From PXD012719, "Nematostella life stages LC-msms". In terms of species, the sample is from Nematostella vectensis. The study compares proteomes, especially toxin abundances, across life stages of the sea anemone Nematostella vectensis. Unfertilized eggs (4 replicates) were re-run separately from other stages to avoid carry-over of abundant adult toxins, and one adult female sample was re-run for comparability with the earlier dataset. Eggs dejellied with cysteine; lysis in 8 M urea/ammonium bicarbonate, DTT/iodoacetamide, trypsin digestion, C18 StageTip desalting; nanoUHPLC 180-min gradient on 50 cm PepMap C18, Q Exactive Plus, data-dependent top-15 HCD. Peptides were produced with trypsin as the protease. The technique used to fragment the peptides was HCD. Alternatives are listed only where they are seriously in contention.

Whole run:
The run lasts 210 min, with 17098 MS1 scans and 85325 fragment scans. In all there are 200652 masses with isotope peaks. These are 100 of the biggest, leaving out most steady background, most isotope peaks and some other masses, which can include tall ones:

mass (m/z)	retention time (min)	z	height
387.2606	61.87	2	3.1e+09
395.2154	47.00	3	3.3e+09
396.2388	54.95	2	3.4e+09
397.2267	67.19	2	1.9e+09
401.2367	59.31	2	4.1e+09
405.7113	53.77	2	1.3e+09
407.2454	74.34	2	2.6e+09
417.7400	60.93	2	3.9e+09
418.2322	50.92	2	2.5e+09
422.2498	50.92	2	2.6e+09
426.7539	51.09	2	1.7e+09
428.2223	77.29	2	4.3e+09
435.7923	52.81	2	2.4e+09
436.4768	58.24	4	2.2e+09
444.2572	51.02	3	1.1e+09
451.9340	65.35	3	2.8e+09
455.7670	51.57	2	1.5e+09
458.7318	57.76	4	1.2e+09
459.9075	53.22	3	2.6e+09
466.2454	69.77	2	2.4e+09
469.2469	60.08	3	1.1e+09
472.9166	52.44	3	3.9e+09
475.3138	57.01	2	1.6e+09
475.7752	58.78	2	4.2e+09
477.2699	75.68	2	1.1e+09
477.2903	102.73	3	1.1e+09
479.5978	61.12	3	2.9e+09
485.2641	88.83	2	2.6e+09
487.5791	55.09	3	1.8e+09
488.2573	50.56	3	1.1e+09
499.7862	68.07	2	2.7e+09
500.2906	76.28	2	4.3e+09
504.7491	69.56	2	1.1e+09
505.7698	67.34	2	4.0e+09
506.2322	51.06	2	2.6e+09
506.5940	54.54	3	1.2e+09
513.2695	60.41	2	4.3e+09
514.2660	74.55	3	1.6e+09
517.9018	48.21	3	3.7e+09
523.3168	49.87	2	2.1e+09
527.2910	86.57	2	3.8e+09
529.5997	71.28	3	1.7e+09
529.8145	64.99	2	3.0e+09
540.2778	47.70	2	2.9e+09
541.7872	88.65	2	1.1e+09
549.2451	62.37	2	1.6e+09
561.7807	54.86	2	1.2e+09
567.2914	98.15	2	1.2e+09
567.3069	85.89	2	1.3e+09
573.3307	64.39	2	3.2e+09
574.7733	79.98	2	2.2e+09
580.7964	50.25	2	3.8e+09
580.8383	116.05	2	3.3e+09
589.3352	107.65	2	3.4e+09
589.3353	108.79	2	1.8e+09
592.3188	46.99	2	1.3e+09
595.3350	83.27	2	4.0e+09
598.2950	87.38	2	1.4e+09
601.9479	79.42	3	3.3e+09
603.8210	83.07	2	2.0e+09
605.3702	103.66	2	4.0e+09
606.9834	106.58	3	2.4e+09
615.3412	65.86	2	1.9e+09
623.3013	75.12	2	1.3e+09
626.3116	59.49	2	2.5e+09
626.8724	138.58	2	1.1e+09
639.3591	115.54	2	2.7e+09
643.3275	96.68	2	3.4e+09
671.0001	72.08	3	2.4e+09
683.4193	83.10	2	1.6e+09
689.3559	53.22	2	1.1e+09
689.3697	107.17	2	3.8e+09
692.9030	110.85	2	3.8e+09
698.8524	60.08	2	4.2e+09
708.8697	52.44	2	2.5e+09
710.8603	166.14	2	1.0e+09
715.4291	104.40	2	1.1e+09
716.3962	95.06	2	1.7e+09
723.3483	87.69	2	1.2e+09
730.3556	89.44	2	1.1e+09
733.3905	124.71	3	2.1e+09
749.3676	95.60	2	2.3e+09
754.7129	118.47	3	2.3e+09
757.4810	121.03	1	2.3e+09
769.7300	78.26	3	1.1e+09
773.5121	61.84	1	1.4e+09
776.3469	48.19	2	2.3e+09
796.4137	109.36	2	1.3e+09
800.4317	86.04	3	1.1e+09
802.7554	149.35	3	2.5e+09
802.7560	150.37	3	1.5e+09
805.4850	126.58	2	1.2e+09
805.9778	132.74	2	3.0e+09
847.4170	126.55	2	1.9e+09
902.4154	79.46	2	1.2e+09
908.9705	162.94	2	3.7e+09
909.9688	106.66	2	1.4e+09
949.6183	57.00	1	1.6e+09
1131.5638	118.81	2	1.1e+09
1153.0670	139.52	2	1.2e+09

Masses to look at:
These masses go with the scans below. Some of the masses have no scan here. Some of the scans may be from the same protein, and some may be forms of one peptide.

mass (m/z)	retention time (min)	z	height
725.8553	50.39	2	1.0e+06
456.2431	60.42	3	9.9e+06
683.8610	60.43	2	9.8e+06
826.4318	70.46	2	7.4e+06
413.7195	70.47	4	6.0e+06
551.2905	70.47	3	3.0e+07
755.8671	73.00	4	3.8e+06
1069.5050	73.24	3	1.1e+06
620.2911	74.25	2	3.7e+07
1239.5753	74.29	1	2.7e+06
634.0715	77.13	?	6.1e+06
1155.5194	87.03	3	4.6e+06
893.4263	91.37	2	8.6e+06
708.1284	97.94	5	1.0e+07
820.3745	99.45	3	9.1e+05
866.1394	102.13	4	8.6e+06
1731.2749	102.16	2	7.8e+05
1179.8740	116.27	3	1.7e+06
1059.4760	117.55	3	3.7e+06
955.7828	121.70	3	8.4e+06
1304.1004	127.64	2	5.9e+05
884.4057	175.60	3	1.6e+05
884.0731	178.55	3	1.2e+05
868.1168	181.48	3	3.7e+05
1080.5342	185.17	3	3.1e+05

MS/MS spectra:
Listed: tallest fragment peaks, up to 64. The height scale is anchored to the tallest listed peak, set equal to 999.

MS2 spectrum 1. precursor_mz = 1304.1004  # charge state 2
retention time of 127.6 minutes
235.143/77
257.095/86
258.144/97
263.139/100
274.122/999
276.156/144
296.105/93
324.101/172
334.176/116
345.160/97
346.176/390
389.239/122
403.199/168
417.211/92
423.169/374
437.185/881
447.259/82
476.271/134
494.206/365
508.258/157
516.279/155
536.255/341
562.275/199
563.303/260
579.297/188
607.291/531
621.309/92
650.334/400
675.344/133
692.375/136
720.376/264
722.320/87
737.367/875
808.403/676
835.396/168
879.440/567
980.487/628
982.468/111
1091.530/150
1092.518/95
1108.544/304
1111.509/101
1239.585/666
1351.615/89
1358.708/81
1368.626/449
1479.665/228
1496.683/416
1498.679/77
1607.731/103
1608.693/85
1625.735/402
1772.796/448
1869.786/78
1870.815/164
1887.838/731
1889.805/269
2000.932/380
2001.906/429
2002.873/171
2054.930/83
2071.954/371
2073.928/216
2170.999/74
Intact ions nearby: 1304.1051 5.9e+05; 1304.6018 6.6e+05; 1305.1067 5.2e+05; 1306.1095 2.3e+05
Possible sequences: {"LC(cam)YVALDFEQEMQTAASSSSIEK": "50%", "LC(cam)YVALDFEQEMQTAASSSSLEK": "50%"}
From: Actin (NEMVEDRAFT_v1g234494, A7RU31)
Fragment matches, taking the likeliest candidate: 235.143 int YV-CO, 258.144 y2-H2O, 263.139 int YV, 274.122 b2, 276.156 y2, 296.105 int C(cam)Y-CO, 324.101 int C(cam)Y, 334.176 int YVA, 389.239 y3, 423.169 int C(cam)YV, 437.185 b3, 447.259 int YVAL, 476.271 y4, 494.206 int C(cam)YVA, 508.258 a4, 536.255 b4, 563.303 y5, 579.297 a5, 607.291 b5, 650.334 y6, 692.375 a6, 720.376 b6, 737.367 y7, 808.403 y8, 835.396 b7, 879.440 y9, 980.487 y10, 982.468 b8, 1091.530 y11-NH3, 1108.544 y11, 1111.509 b9, 1239.585 b10, 1351.615 y13-NH3, 1368.626 b11, 1479.665 y14-NH3, 1496.683 y14, 1607.731 y15-H2O, 1608.693 y15-NH3, 1625.735 y15, 1772.796 y16, 1870.815 b16, 1887.838 y17, 2000.932 y18, 2054.930 y19-NH3, 2071.954 y19, 2170.999 y20

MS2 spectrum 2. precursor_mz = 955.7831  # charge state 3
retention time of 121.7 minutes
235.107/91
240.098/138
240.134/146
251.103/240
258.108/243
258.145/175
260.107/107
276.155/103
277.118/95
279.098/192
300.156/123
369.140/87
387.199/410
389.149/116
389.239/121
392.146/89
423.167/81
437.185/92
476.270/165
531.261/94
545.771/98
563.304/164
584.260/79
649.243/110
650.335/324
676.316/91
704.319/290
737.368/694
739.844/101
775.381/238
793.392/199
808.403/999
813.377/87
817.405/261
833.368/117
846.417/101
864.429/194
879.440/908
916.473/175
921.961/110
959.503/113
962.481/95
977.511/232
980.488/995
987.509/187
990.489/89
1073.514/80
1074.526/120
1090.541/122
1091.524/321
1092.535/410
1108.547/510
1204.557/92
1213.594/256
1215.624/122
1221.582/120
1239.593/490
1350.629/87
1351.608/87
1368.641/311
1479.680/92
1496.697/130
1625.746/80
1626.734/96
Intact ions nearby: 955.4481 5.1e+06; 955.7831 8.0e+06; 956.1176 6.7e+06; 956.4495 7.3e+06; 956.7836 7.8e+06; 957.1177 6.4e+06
Possible sequences: {"EKLC(cam)YVALDFEQEMQTAASSSSLEK selected as M+1": "80%", "EKLC(cam)YVALDFEQEMETAASSSSLEK": "10%"}
From: Actin (NEMVEDRAFT_v1g234494, A7RU31), if the peptide is right
Fragment matches, taking the likeliest candidate: 240.098 int EQ-H2O, 240.134 b2-H2O, 258.108 int EQ, 258.145 b2, 260.107 int MQ, 276.155 y2, 277.118 int FE, 300.156 int ALD, 389.149 int QEM, 389.239 y3, 392.146 int DFE, 423.167 int C(cam)YV, 437.185 int LC(cam)Y, 476.270 y4, 531.261 b4, 545.771 y11-H2O²⁺, 563.304 y5, 650.335 y6, 676.316 b5-H2O, 737.368 y7, 775.381 b6-H2O, 793.392 b6, 808.403 y8, 813.377 b13²⁺, 846.417 b7-H2O, 864.429 b7, 879.440 y9, 959.503 b8-H2O, 962.481 y10-H2O, 977.511 b8, 980.488 y10, 1074.526 b9-H2O, 1090.541 y11-H2O, 1091.524 y11-NH3, 1092.535 b9, 1108.547 y11, 1350.629 b11-H2O, 1368.641 b11, 1479.680 b12-NH3, 1496.697 b12, 1625.746 b13

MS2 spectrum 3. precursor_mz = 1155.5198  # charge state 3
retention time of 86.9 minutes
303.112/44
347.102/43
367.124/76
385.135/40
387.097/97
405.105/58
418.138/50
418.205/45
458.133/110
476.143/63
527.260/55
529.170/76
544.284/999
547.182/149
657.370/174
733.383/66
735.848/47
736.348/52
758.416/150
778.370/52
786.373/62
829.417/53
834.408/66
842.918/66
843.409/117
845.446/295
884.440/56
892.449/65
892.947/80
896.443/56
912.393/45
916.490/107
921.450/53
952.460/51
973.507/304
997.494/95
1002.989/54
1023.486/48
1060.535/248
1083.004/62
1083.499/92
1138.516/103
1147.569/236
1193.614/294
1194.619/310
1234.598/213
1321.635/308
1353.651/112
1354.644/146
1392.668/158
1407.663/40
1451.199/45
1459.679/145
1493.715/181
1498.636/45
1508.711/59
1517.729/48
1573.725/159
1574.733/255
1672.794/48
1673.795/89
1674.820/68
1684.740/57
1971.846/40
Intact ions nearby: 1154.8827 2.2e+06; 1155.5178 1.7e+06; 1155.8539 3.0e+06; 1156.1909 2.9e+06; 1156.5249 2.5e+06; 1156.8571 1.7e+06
Possible sequences: {"EDC(cam)AAPLGMTDHSIADSSITASSSSGASTLPSQGR": "99%"}
From: F5/8 type C domain-containing protein (NEMVEDRAFT_v1g129973, A7SSH2)
Fragment matches: 303.112 int C(cam)AA, 347.102 int DC(cam)A, 387.097 b3-H2O, 405.105 b3, 418.138 int DC(cam)AA, 458.133 b4-H2O, 476.143 b4, 527.260 y5-NH3, 529.170 b5-H2O, 544.284 y5, 547.182 b5, 657.370 y6, 758.416 y7, 845.446 y8, 916.490 y9, 973.507 y10, 1060.535 y11, 1147.569 y12, 1234.598 y13, 1321.635 y14, 1354.644 y28²⁺, 1392.668 y15, 1451.199 y30-NH3²⁺, 1459.679 y30²⁺, 1493.715 y16, 1498.636 b14, 1971.846 b19

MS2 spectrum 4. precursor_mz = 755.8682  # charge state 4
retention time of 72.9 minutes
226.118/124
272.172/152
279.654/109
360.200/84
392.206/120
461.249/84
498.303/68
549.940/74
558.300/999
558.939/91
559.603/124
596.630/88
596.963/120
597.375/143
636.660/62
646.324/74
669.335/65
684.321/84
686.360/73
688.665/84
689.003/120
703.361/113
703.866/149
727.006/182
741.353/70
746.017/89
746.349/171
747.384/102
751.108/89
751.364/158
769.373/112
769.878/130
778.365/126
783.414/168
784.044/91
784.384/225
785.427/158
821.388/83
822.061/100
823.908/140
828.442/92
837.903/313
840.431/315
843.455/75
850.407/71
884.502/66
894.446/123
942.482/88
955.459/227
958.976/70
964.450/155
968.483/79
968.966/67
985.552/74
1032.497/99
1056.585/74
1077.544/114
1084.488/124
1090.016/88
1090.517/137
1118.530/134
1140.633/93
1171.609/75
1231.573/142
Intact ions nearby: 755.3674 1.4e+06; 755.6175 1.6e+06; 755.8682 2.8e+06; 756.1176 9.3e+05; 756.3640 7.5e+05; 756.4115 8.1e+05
Possible sequences: {"RIEVVC(cam)ANC(cam)GAHLGHLFEDGPQPTGQR selected as M+2": "99%"}
From: Peptide-methionine (R)-S-oxide reductase (NEMVEDRAFT_v1g90236, A7RQQ7)
Fragment matches: 226.118 int PQ, 279.654 y5²⁺, 360.200 y3, 392.206 y7²⁺, 461.249 y4, 498.303 b4, 558.300 y5, 558.939 b15³⁺, 596.630 b16³⁺, 596.963 y16³⁺, 597.375 b5, 669.335 y6-NH3, 684.321 b12²⁺, 686.360 y6, 688.665 b18³⁺, 689.003 b18³⁺ isotope, 727.006 b19³⁺, 741.353 y13²⁺, 746.017 b20³⁺, 746.349 b20³⁺ isotope, 751.108 parent-NH3⁴⁺, 751.364 parent-NH3⁴⁺ isotope, 769.373 b14²⁺, 769.878 y14²⁺, 778.365 b21³⁺, 783.414 y7, 828.442 b7, 837.903 b15²⁺, 840.431 y8, 894.446 b16²⁺, 942.482 b8, 955.459 y9, 958.976 y18²⁺, 1032.497 b18²⁺, 1084.488 y10, 1090.016 b19²⁺, 1090.517 b19²⁺ isotope, 1118.530 b20²⁺, 1231.573 y11

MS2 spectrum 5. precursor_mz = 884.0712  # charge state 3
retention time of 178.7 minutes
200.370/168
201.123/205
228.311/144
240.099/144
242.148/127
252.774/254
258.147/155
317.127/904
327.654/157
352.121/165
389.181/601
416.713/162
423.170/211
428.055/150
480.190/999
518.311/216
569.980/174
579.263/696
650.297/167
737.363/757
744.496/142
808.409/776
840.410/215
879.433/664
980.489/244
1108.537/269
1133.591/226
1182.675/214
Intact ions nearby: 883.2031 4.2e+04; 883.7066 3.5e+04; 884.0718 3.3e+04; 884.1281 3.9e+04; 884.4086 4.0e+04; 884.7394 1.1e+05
Possible sequences: {"(carb)-LC(cam)YVALDFEQEMQTAASSSSIEK": "20%", "(carb)-LC(cam)YVALDFEQEMQTAASSSSLEK": "20%"}
From: Actin (NEMVEDRAFT_v1g234494, A7RU31), if the peptide is right
Fragment matches, taking the likeliest candidate: 201.123 int SI, 258.147 y2-H2O, 317.127 b2, 423.170 int C(cam)YV, 480.190 b3, 579.263 b4, 650.297 b5, 737.363 y7, 808.409 y8, 879.433 y9, 980.489 y10, 1108.537 y11

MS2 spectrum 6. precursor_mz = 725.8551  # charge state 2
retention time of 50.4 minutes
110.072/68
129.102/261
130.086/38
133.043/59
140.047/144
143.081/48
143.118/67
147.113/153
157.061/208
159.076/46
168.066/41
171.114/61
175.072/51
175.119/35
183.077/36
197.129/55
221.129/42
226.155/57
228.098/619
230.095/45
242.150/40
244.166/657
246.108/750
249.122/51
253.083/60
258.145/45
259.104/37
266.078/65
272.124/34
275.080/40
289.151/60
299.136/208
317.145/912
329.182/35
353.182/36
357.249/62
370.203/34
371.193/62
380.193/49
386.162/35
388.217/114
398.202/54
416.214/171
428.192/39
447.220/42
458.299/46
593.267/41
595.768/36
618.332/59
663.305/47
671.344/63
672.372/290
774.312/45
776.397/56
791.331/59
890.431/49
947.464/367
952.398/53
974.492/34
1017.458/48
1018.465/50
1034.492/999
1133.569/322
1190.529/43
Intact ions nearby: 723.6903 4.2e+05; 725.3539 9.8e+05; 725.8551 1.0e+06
Possible sequences: {"SSAAVSGNSAC(cam)TLPK selected as M+1": "99%"}
From: BPTI/Kunitz inhibitor domain-containing protein (NEMVEDRAFT_v1g143195, A7T2J6)
Fragment matches: 129.102 y1-H2O, 130.086 y1-NH3, 133.043 imm. C(cam), 143.081 int AA, 143.118 int AV-CO, 147.113 y1, 157.061 b2-H2O, 159.076 int SA, 171.114 int AV, 175.072 b2, 226.155 y2-H2O, 228.098 b3-H2O, 242.150 int AAV, 244.166 y2, 246.108 b3, 258.145 int AVS, 259.104 int SGN, 289.151 a4, 299.136 b4-H2O, 317.145 b4, 329.182 int SAAV, 357.249 y3, 380.193 y7-NH3²⁺, 388.217 a5, 398.202 b5-H2O, 416.214 b5, 458.299 y4, 618.332 y5, 776.397 y7, 890.431 y8, 947.464 y9, 1017.458 y10-NH3, 1018.465 y10-NH3 isotope, 1034.492 y10, 1133.569 y11

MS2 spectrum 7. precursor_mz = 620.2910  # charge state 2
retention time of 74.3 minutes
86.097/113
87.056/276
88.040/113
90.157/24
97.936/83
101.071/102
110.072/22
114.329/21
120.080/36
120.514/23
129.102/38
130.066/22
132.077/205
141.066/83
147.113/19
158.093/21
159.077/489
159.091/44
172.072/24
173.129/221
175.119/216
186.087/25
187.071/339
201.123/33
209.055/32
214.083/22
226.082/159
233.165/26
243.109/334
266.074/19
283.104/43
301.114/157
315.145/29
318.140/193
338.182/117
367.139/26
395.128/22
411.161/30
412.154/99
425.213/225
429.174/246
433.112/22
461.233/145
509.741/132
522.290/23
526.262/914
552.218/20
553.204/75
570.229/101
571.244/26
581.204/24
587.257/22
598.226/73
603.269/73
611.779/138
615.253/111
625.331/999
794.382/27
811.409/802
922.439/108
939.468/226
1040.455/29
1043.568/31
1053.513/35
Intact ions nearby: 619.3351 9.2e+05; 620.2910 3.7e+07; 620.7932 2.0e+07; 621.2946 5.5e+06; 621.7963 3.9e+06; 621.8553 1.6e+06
Possible sequences: {"DANQWVTSYR": "99%"}
From: F5/8 type C domain-containing protein (NEMVEDRAFT_v1g129973, A7SSH2)
Fragment matches: 87.056 imm. N, 88.040 a1, 101.071 imm. Q, 158.093 y1-NH3, 159.077 a2, 159.091 imm. W, 173.129 int VT-CO, 175.119 y1, 186.087 int AN, 187.071 b2, 201.123 int VT, 243.109 int NQ, 283.104 b3-H2O, 301.114 b3, 315.145 int QW, 338.182 y2, 411.161 b4-H2O, 425.213 y3, 429.174 b4, 461.233 y7-H2O²⁺, 526.262 y4, 587.257 a5, 598.226 b5-NH3, 611.779 parent-NH3²⁺, 615.253 b5, 625.331 y5, 794.382 y6-NH3, 811.409 y6, 922.439 y7-NH3, 939.468 y7, 1053.513 y8

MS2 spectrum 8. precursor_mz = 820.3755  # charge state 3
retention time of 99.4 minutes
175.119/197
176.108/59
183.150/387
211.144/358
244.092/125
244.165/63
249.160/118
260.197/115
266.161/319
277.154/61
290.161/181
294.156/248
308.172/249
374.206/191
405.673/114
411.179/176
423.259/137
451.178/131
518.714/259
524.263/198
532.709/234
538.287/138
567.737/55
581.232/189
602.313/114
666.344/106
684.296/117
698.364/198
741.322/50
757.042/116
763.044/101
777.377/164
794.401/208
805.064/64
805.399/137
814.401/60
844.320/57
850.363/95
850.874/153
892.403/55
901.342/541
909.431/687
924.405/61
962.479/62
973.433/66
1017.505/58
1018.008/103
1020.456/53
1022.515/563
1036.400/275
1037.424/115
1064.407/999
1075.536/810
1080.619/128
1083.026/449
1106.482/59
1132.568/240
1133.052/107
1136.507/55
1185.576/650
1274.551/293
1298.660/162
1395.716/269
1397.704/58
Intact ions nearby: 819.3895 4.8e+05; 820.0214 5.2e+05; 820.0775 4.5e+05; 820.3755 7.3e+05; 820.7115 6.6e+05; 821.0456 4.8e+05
Possible sequences: {"C(cam)IHIC(cam)C(cam)GYPLYLDQQDYIK": "99%"}
From: Cobalamin-independent methionine synthase MetE C-terminal/archaeal domain-containing protein (NEMVEDRAFT_v1g238554, A7RIK3)
Fragment matches: 183.150 int PL-CO, 211.144 int PL, 244.092 int DQ, 249.160 int LY-CO, 260.197 y2, 277.154 int LY, 374.206 int YPL, 411.179 b3, 423.259 y3, 451.178 b7²⁺, 524.263 b4, 532.709 b8²⁺, 538.287 y4, 581.232 b9²⁺, 602.313 int PLYLD, 666.344 y5, 684.296 b5, 698.364 y11²⁺, 777.377 y6-NH3, 794.401 y6, 844.320 b6, 892.403 y7-NH3, 901.342 b7, 909.431 y7, 1022.515 y8, 1064.407 b8, 1185.576 y9, 1274.551 b10, 1298.660 y10, 1395.716 y11

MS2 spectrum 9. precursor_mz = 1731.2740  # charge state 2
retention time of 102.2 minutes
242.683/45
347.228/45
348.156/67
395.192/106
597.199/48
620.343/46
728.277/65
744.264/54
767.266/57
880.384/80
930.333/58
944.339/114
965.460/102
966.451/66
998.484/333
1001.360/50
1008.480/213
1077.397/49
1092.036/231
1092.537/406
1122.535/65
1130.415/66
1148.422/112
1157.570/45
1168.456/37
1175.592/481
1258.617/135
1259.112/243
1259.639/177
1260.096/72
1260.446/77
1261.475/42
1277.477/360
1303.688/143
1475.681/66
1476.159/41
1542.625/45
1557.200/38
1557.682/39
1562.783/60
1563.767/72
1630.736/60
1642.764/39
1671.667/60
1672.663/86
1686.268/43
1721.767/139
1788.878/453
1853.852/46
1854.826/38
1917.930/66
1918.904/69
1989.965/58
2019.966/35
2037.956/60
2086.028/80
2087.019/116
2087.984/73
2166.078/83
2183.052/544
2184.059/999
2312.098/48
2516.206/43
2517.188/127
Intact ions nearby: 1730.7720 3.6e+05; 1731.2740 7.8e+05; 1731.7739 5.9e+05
Possible sequences: {"AEFYGC(cam)TDGFEPPAEPEC(cam)VKPLGC(cam)QC(cam)LSIK selected as M+2": "99%"}
From: F5/8 type C domain-containing protein (NEMVEDRAFT_v1g129973, A7SSH2)
Fragment matches: 347.228 y3, 348.156 b3, 395.192 int EPPA, 620.343 y5, 728.277 b6, 944.339 b8, 965.460 y8, 1001.360 b9, 1092.036 y19²⁺, 1092.537 y19²⁺ isotope, 1130.415 b10-H2O, 1148.422 b10, 1157.570 y10-H2O, 1175.592 y10, 1258.617 y22²⁺, 1259.112 y22²⁺ isotope, 1277.477 b11, 1303.688 y11, 1542.625 b14, 1562.783 y13, 1671.667 b15, 1672.663 b15 isotope, 1686.268 y29-NH3²⁺, 1721.767 parent-NH3²⁺, 1788.878 y15, 1917.930 y16, 2086.028 y18, 2087.019 y18 isotope, 2183.052 y19, 2184.059 y19 isotope, 2312.098 y20, 2516.206 y22, 2517.188 y22 isotope

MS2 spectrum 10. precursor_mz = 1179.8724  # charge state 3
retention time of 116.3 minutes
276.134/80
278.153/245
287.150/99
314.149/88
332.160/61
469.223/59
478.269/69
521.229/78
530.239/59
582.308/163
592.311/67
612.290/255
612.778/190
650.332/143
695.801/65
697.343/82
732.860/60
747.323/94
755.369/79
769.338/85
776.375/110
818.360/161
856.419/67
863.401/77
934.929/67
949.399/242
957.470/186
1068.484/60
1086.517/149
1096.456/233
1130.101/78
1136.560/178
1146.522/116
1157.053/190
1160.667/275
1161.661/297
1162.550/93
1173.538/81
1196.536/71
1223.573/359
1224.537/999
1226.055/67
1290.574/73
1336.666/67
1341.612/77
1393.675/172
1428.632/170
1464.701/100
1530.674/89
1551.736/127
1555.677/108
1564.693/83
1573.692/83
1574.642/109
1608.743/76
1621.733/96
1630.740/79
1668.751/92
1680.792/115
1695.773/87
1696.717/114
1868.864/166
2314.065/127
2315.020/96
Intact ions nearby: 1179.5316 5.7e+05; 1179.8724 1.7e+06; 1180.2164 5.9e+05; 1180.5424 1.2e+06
Possible sequences: {"(ac)-FRC(cam)PEAM(ox)FQPSFLGMESAGIHETTYNSIMK": "55%"}
From: Actin (NEMVEDRAFT_v1g234494, A7RU31), if the peptide is right
Fragment matches: 278.153 y2, 314.149 int PSF-H2O, 332.160 int PSF, 478.269 y4, 592.311 y5, 612.290 y10²⁺, 697.343 y12²⁺, 732.860 y13²⁺, 755.369 y6, 776.375 y14²⁺, 856.419 y7, 934.929 y17²⁺, 957.470 y8, 1068.484 y9-H2O, 1086.517 y9, 1157.053 y21²⁺, 1223.573 y10, 1336.666 y11, 1341.612 b23²⁺, 1393.675 y12, 1464.701 y13, 1530.674 b26²⁺, 1551.736 y14, 1621.733 b28-H2O²⁺, 1630.740 b28²⁺, 1680.792 y15, 1868.864 y17, 2315.020 b20

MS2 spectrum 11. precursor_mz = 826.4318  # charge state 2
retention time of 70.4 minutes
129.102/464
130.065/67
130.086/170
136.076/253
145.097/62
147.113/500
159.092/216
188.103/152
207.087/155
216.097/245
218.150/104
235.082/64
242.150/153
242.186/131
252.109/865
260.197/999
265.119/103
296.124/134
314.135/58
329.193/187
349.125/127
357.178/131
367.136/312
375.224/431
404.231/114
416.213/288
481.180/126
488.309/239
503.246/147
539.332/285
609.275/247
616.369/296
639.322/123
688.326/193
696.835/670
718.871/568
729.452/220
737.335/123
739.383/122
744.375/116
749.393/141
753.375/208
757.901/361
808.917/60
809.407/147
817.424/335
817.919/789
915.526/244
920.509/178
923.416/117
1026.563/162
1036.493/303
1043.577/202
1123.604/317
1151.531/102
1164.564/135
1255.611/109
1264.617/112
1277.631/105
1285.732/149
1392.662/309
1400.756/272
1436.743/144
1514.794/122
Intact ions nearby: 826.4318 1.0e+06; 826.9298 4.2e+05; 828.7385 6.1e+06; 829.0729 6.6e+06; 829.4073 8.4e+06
Possible sequences: {"HNDNKQWLQLDLK": "99%"}
From: F5/8 type C domain-containing protein (NEMVEDRAFT_v1g129973, A7SSH2)
Fragment matches: 129.102 y1-H2O, 130.086 y1-NH3, 147.113 y1, 159.092 imm. W, 235.082 b2-NH3, 242.150 int LQ, 242.186 y2-H2O, 252.109 b2, 260.197 y2, 349.125 b3-H2O, 357.178 int QLD, 367.136 b3, 375.224 y3, 481.180 b4, 488.309 y4, 609.275 b5, 616.369 y5, 639.322 b10²⁺, 688.326 b11-NH3²⁺, 696.835 b11²⁺, 729.452 y6, 737.335 b6, 744.375 b12-H2O²⁺, 749.393 y12-NH3²⁺, 753.375 b12²⁺, 757.901 y12²⁺, 817.424 parent-H2O²⁺, 817.919 parent-NH3²⁺, 915.526 y7, 923.416 b7, 1026.563 y8-NH3, 1036.493 b8, 1043.577 y8, 1164.564 b9, 1277.631 b10, 1285.732 y10, 1392.662 b11, 1400.756 y11, 1514.794 y12

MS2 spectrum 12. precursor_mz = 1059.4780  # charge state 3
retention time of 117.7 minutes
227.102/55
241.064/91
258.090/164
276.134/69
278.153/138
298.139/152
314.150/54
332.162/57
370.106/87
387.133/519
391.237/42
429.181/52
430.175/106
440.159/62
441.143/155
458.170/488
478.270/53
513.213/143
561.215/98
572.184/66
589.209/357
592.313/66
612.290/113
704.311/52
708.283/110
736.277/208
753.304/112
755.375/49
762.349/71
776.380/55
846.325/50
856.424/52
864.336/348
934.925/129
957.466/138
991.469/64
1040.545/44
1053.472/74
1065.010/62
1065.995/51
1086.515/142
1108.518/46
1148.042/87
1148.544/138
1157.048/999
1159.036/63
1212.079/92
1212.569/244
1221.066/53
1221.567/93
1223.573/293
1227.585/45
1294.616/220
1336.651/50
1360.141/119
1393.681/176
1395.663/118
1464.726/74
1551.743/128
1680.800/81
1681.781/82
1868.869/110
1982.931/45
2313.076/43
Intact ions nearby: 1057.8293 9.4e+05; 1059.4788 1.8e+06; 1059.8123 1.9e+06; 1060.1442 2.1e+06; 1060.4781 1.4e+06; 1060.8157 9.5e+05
Possible sequences: {"C(cam)PEAMFQPSFLGMESAGIHETTYNSIMK": "99%"}
From: Actin (NEMVEDRAFT_v1g234494, A7RU31)
Fragment matches: 227.102 int PE, 258.090 b2, 276.134 int FQ, 278.153 y2, 298.139 int PEA, 314.150 int PSF-H2O, 332.162 int PSF, 387.133 b3, 391.237 y3, 429.181 int PEAM, 430.175 a4, 440.159 b4-H2O, 458.170 b4, 478.270 y4, 561.215 a5, 589.209 b5, 592.313 y5, 612.290 y10²⁺, 704.311 int PEAMFQ, 708.283 a6, 736.277 b6, 755.375 y6, 776.380 y14²⁺, 846.325 b7-H2O, 856.424 y7, 864.336 b7, 934.925 y17²⁺, 957.466 y8, 991.469 y18²⁺, 1053.472 parent-H2O³⁺, 1065.010 y19²⁺, 1086.515 y9, 1108.518 y20²⁺, 1148.042 y21-H2O²⁺, 1148.544 y21-NH3²⁺, 1157.048 y21²⁺, 1212.079 y22-H2O²⁺, 1212.569 y22-NH3²⁺, 1221.066 y22²⁺, 1221.567 y22²⁺ isotope, 1223.573 y10, 1294.616 y23²⁺, 1336.651 y11, 1360.141 y24²⁺, 1393.681 y12, 1395.663 y25²⁺, 1464.726 y13, 1551.743 y14, 1680.800 y15, 1868.869 y17, 2313.076 y21

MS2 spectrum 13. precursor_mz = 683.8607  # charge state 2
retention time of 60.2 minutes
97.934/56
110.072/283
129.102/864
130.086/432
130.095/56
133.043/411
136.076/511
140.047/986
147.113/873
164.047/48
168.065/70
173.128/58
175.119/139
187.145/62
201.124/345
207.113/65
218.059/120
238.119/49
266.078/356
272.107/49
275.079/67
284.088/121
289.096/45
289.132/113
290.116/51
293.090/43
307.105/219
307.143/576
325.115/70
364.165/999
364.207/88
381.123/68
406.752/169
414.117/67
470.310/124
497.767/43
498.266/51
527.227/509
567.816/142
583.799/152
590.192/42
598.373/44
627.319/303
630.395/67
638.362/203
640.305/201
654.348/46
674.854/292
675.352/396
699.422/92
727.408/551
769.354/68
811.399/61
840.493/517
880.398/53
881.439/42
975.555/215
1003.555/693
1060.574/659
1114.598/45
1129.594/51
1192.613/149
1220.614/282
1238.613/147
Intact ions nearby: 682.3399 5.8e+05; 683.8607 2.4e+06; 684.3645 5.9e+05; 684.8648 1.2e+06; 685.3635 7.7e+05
Possible sequences: {"ISLRQELYGC(cam)K": "99%"}
From: F5/8 type C domain-containing protein (NEMVEDRAFT_v1g129973, A7SSH2)
Fragment matches: 129.102 y1-H2O, 130.086 y1-NH3, 133.043 imm. C(cam), 136.076 imm. Y, 147.113 y1, 173.128 a2, 201.124 b2, 218.059 int GC(cam), 289.132 y2-H2O, 290.116 y2-NH3, 307.143 y2, 364.165 y3, 364.207 b6²⁺, 381.123 int YGC(cam), 470.310 b4, 527.227 y4, 583.799 y9²⁺, 598.373 b5, 627.319 y10²⁺, 640.305 y5, 674.854 parent-H2O²⁺, 675.352 parent-NH3²⁺, 727.408 b6, 769.354 y6, 840.493 b7, 975.555 a8, 1003.555 b8, 1060.574 b9, 1192.613 a10, 1220.614 b10

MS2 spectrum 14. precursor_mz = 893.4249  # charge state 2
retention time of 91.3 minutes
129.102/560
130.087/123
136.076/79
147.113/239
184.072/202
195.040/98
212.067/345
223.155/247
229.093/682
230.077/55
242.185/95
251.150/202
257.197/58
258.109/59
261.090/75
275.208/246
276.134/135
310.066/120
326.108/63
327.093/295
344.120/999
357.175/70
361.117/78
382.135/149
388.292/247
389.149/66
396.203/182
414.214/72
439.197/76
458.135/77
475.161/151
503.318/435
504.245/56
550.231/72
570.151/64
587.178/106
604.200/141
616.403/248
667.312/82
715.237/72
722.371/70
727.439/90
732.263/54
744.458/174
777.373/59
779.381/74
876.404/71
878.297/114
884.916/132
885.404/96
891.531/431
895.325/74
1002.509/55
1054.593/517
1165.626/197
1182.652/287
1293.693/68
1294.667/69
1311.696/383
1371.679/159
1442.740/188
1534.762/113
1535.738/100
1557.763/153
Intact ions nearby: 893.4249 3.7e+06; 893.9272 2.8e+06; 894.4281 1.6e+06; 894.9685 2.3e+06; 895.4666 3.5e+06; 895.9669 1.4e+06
Possible sequences: {"NNDMEQYFQIDLKK": "99%"}
From: F5/8 type C domain-containing protein (NEMVEDRAFT_v1g129973, A7SSH2)
Fragment matches: 129.102 y1-H2O, 130.087 y1-NH3, 136.076 imm. Y, 147.113 y1, 212.067 b2-NH3, 229.093 b2, 230.077 int ND, 242.185 int LK, 257.197 y2-H2O, 258.109 int EQ, 261.090 int ME, 275.208 y2, 276.134 int FQ, 326.108 b3-H2O, 327.093 b3-NH3, 344.120 b3, 357.175 int QID, 361.117 int NDM, 388.292 y3, 389.149 int MEQ, 439.197 int QYF, 458.135 b4-NH3, 475.161 b4, 503.318 y4, 504.245 int FQID, 587.178 b5-NH3, 604.200 b5, 616.403 y5, 715.237 b6-NH3, 727.439 y6-NH3, 732.263 b6, 744.458 y6, 779.381 y12²⁺, 878.297 b7-NH3, 884.916 parent-NH3²⁺, 891.531 y7, 895.325 b7, 1054.593 y8, 1165.626 y9-NH3, 1182.652 y9, 1293.693 y10-H2O, 1294.667 y10-NH3, 1311.696 y10, 1442.740 y11, 1557.763 y12

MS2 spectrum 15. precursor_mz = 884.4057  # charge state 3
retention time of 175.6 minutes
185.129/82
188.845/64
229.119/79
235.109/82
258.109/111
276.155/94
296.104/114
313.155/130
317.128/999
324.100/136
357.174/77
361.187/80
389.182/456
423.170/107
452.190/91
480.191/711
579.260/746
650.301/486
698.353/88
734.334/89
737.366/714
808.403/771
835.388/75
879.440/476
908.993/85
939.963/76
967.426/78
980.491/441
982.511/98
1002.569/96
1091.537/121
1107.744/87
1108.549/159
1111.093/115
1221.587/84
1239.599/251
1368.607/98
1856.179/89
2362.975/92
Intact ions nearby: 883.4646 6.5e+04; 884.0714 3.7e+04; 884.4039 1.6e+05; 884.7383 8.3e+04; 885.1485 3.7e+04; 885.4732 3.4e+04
Possible sequences: {"(carb)-LC(cam)YVALDFEQEMETAASSSSLEK": "40%"}
From: Actin (NEMVEDRAFT_v1g234494, A7RU31) (or a close relative), if the peptide is right
Fragment matches: 185.129 int AL, 229.119 int LD, 258.109 int EQ, 276.155 y2, 296.104 int C(cam)Y-CO, 317.128 b2, 324.100 int C(cam)Y, 423.170 int C(cam)YV, 452.190 a3, 480.191 b3, 579.260 b4, 650.301 b5, 737.366 y7, 808.403 y8, 879.440 y9, 980.491 y10

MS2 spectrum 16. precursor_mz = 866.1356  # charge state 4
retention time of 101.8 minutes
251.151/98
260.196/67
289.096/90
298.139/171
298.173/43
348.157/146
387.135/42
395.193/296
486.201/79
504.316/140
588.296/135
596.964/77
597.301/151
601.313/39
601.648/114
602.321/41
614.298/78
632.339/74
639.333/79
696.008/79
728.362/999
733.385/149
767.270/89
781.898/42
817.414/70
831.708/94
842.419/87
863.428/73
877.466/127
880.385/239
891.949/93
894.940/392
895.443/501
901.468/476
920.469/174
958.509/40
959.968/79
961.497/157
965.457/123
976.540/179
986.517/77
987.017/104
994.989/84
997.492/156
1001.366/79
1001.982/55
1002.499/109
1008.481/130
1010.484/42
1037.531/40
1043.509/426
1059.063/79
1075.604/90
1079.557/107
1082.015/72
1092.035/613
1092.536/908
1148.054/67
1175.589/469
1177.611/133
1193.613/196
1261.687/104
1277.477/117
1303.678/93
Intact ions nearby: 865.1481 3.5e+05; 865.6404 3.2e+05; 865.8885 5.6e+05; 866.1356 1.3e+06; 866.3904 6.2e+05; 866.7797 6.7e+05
Possible sequences: {"AEFYGC(cam)TDGFEPPAEPEC(cam)VKPLGC(cam)QC(cam)LSIK selected as M+2": "90%"}
From: F5/8 type C domain-containing protein (NEMVEDRAFT_v1g129973, A7SSH2)
Fragment matches: 260.196 y2, 298.139 int PAE, 348.157 b3, 387.135 int PEC(cam), 395.193 int EPPA, 486.201 int PEC(cam)V, 588.296 y10²⁺, 596.964 y15³⁺, 597.301 y15³⁺ isotope, 614.298 int PEC(cam)VK, 696.008 y18³⁺, 728.362 y19³⁺, 781.898 y13²⁺, 894.940 y15²⁺, 895.443 y15²⁺ isotope, 965.457 y8, 994.989 y17²⁺, 1001.366 b9, 1043.509 y18²⁺, 1092.035 y19²⁺, 1092.536 y19²⁺ isotope, 1148.054 y20-NH3²⁺, 1175.589 y10, 1277.477 b11, 1303.678 y11

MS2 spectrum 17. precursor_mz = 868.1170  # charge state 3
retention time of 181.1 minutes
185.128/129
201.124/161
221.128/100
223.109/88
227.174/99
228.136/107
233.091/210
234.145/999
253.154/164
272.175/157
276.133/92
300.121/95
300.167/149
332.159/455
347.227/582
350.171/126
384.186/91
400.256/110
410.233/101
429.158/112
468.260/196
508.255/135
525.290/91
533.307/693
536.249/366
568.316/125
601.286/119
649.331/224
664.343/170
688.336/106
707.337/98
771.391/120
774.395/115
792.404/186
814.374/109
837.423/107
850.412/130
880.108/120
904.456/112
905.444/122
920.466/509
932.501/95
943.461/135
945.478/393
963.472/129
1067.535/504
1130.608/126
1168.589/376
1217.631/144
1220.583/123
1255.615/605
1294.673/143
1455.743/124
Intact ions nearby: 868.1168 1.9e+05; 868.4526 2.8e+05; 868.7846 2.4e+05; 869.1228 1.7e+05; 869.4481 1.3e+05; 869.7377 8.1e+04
Possible sequences: {"YSVWIGGSILASLSTFQQMWISK": "99%"}
From: Actin (NEMVEDRAFT_v1g234494, A7RU31)
Fragment matches: 185.128 int LA, 201.124 int SI, 223.109 a2, 227.174 int IL, 228.136 int IGG, 233.091 b2-H2O, 234.145 y2, 276.133 int FQ, 332.159 b3-H2O, 347.227 y3, 350.171 b3, 508.255 a4, 533.307 y4, 536.249 b4, 649.331 b5, 664.343 y5, 688.336 b6-H2O, 774.395 y6-H2O, 792.404 y6, 850.412 b8, 920.466 y7, 945.478 b9-H2O, 1067.535 y8, 1168.589 y9, 1255.615 y10, 1455.743 y12

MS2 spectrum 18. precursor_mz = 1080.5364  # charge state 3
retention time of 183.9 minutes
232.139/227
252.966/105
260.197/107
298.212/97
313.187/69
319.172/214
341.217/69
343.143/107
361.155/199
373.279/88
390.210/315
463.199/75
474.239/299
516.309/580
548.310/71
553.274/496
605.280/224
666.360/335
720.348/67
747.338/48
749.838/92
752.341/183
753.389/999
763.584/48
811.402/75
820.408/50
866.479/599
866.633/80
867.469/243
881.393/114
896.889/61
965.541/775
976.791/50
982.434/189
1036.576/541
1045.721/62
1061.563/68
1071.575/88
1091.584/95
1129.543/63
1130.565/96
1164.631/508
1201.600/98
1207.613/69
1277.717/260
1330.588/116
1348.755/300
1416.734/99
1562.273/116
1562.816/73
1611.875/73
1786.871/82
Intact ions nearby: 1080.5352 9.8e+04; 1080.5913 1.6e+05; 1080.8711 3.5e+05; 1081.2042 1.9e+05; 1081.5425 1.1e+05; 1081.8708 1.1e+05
Possible sequences: {"MTQIMFETFNSPAMYVAIQAVLSLYASGR": "99%"}
From: Actin (NEMVEDRAFT_v1g234494, A7RU31)
Fragment matches: 232.139 y2, 313.187 int AIQ, 319.172 y3, 343.143 b3-H2O, 361.155 b3, 390.210 y4, 463.199 int PAMY, 474.239 b4, 553.274 y5, 605.280 b5, 666.360 y6, 752.341 b6, 753.389 y7, 866.479 y8, 881.393 b7, 965.541 y9, 982.434 b8, 1036.576 y10, 1164.631 y11, 1277.717 y12, 1330.588 b11, 1348.755 y13

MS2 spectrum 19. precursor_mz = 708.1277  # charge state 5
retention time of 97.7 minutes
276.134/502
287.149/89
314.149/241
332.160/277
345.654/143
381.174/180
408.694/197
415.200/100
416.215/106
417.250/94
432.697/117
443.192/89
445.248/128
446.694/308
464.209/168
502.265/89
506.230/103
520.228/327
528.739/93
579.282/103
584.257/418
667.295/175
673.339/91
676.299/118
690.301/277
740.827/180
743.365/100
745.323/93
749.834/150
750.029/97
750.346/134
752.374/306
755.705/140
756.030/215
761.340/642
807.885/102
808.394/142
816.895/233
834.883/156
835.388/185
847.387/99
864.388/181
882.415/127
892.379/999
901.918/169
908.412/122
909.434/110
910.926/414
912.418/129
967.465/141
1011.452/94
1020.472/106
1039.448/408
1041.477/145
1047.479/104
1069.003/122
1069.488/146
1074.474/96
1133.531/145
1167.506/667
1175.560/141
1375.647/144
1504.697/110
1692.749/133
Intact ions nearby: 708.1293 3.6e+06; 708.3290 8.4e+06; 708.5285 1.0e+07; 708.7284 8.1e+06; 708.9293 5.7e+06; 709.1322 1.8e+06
Possible sequences: {"FRC(cam)PEAMFQPSFLGMESAGIH(cam)ETTYNSIMK": "25%"}
From: Actin (NEMVEDRAFT_v1g234494, A7RU31), if the peptide is right
Fragment matches: 276.134 int FQ, 287.149 b2-NH3, 314.149 int PSF-H2O, 332.160 int PSF, 345.654 b5²⁺, 381.174 b6²⁺, 445.248 int PSFL, 446.694 b7²⁺, 464.209 b3, 502.265 int PSFLG, 520.228 b8²⁺, 584.257 b9²⁺, 667.295 b11-H2O²⁺, 676.299 b11²⁺, 690.301 b5, 740.827 b12-H2O²⁺, 749.834 b12²⁺, 752.374 y13-H2O²⁺, 761.340 b6, 834.883 b14²⁺, 835.388 b14²⁺ isotope, 864.388 a7, 882.415 y23³⁺, 892.379 b7, 1011.452 a8, 1039.448 b8, 1069.488 y9-NH3, 1167.506 b9, 1504.697 y13-NH3

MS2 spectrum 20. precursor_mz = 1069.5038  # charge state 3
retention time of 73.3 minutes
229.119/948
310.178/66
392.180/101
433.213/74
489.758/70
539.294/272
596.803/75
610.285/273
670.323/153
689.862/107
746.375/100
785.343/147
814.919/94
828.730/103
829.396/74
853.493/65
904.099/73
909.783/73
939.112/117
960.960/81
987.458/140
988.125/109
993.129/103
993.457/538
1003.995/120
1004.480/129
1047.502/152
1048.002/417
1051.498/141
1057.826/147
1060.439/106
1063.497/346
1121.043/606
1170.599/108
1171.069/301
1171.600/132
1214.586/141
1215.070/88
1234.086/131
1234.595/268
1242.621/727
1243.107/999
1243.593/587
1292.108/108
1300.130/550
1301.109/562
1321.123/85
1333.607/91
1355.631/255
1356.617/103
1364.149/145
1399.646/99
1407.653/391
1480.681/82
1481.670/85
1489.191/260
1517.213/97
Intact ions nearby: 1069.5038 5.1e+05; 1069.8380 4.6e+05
Possible sequences: {"VEYSQDGSVFSSYQHNGKDVIFTGNRDR selected as M+1": "99%"}
From: F5/8 type C domain-containing protein (NEMVEDRAFT_v1g129973, A7SSH2)
Fragment matches: 229.119 b2, 392.180 b3, 433.213 y7²⁺, 489.758 y8²⁺, 539.294 y9²⁺, 596.803 y10²⁺, 746.375 y13²⁺, 814.919 y14²⁺, 993.129 y26³⁺, 993.457 y26³⁺ isotope, 1003.995 y17²⁺, 1047.502 y18²⁺, 1048.002 y18²⁺ isotope, 1063.497 parent-NH3³⁺, 1121.043 y19²⁺, 1170.599 y20²⁺, 1234.086 y22-NH3²⁺, 1234.595 y22-NH3²⁺ isotope, 1242.621 y22²⁺, 1300.130 y23²⁺, 1355.631 y24-NH3²⁺, 1364.149 y24²⁺, 1407.653 y25²⁺, 1480.681 y26-NH3²⁺, 1489.191 y26²⁺

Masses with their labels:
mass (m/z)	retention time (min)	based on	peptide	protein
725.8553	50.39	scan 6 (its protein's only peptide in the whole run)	SSAAVSGNSAC(cam)TLPK selected as M+1	BPTI/Kunitz inhibitor domain-containing protein (A7T2J6) (rests on one peptide)
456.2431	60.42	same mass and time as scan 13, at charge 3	ISLRQELYGC(cam)K	F5/8 type C domain-containing protein (A7SSH2)
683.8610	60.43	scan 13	ISLRQELYGC(cam)K	F5/8 type C domain-containing protein (A7SSH2)
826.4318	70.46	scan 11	HNDNKQWLQLDLK	F5/8 type C domain-containing protein (A7SSH2)
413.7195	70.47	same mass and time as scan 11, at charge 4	HNDNKQWLQLDLK	F5/8 type C domain-containing protein (A7SSH2)
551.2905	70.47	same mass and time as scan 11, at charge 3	HNDNKQWLQLDLK	F5/8 type C domain-containing protein (A7SSH2)
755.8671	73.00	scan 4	RIEVVC(cam)ANC(cam)GAHLGHLFEDGPQPTGQR selected as M+2	Peptide-methionine (R)-S-oxide reductase (A7RQQ7)
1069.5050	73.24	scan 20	VEYSQDGSVFSSYQHNGKDVIFTGNRDR selected as M+1	F5/8 type C domain-containing protein (A7SSH2)
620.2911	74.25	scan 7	DANQWVTSYR	F5/8 type C domain-containing protein (A7SSH2)
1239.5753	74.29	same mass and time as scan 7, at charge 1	DANQWVTSYR	F5/8 type C domain-containing protein (A7SSH2)
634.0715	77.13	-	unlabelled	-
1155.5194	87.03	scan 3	EDC(cam)AAPLGMTDHSIADSSITASSSSGASTLPSQGR	F5/8 type C domain-containing protein (A7SSH2)
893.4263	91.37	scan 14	NNDMEQYFQIDLKK	F5/8 type C domain-containing protein (A7SSH2)
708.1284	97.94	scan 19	FRC(cam)PEAMFQPSFLGMESAGIH(cam)ETTYNSIMK (only a guess)	Actin (A7RU31), if the peptide is right
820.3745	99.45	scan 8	C(cam)IHIC(cam)C(cam)GYPLYLDQQDYIK	Cobalamin-independent methionine synthase MetE C-terminal/archaeal domain-containing protein (A7RIK3)
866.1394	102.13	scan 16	AEFYGC(cam)TDGFEPPAEPEC(cam)VKPLGC(cam)QC(cam)LSIK selected as M+2	F5/8 type C domain-containing protein (A7SSH2)
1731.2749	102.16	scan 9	AEFYGC(cam)TDGFEPPAEPEC(cam)VKPLGC(cam)QC(cam)LSIK selected as M+2	F5/8 type C domain-containing protein (A7SSH2)
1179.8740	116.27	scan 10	(ac)-FRC(cam)PEAM(ox)FQPSFLGMESAGIHETTYNSIMK (uncertain)	Actin (A7RU31), if the peptide is right
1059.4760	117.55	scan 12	C(cam)PEAMFQPSFLGMESAGIHETTYNSIMK	Actin (A7RU31)
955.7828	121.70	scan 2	EKLC(cam)YVALDFEQEMQTAASSSSLEK selected as M+1 (uncertain)	Actin (A7RU31), if the peptide is right
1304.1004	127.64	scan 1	LC(cam)YVALDFEQEMQTAASSSSIEK (I or L uncertain)	Actin (A7RU31)
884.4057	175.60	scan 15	(carb)-LC(cam)YVALDFEQEMETAASSSSLEK (only a guess)	Actin (A7RU31) (or a close relative), if the peptide is right
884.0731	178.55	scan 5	(carb)-LC(cam)YVALDFEQEMQTAASSSSIEK (only a guess)	Actin (A7RU31), if the peptide is right
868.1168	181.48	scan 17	YSVWIGGSILASLSTFQQMWISK	Actin (A7RU31)
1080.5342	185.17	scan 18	MTQIMFETFNSPAMYVAIQAVLSLYASGR	Actin (A7RU31)

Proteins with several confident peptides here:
- Scans 1, 12, 17 and 18: 4 peptides of Actin (NEMVEDRAFT_v1g234494, A7RU31). These scans cover residues 119-147, 216-238, 257-284 and 337-359 of its 375 residues. Scans 2, 5, 10, 15 and 19 may belong here too.
- Scans 3, 7, 9, 11, 13, 14, 16 and 20: 7 peptides of F5/8 type C domain-containing protein (NEMVEDRAFT_v1g129973, A7SSH2). These scans cover residues 50-84, 101-114, 201-211, 360-389, 426-438 and 453-490 of its 527 residues.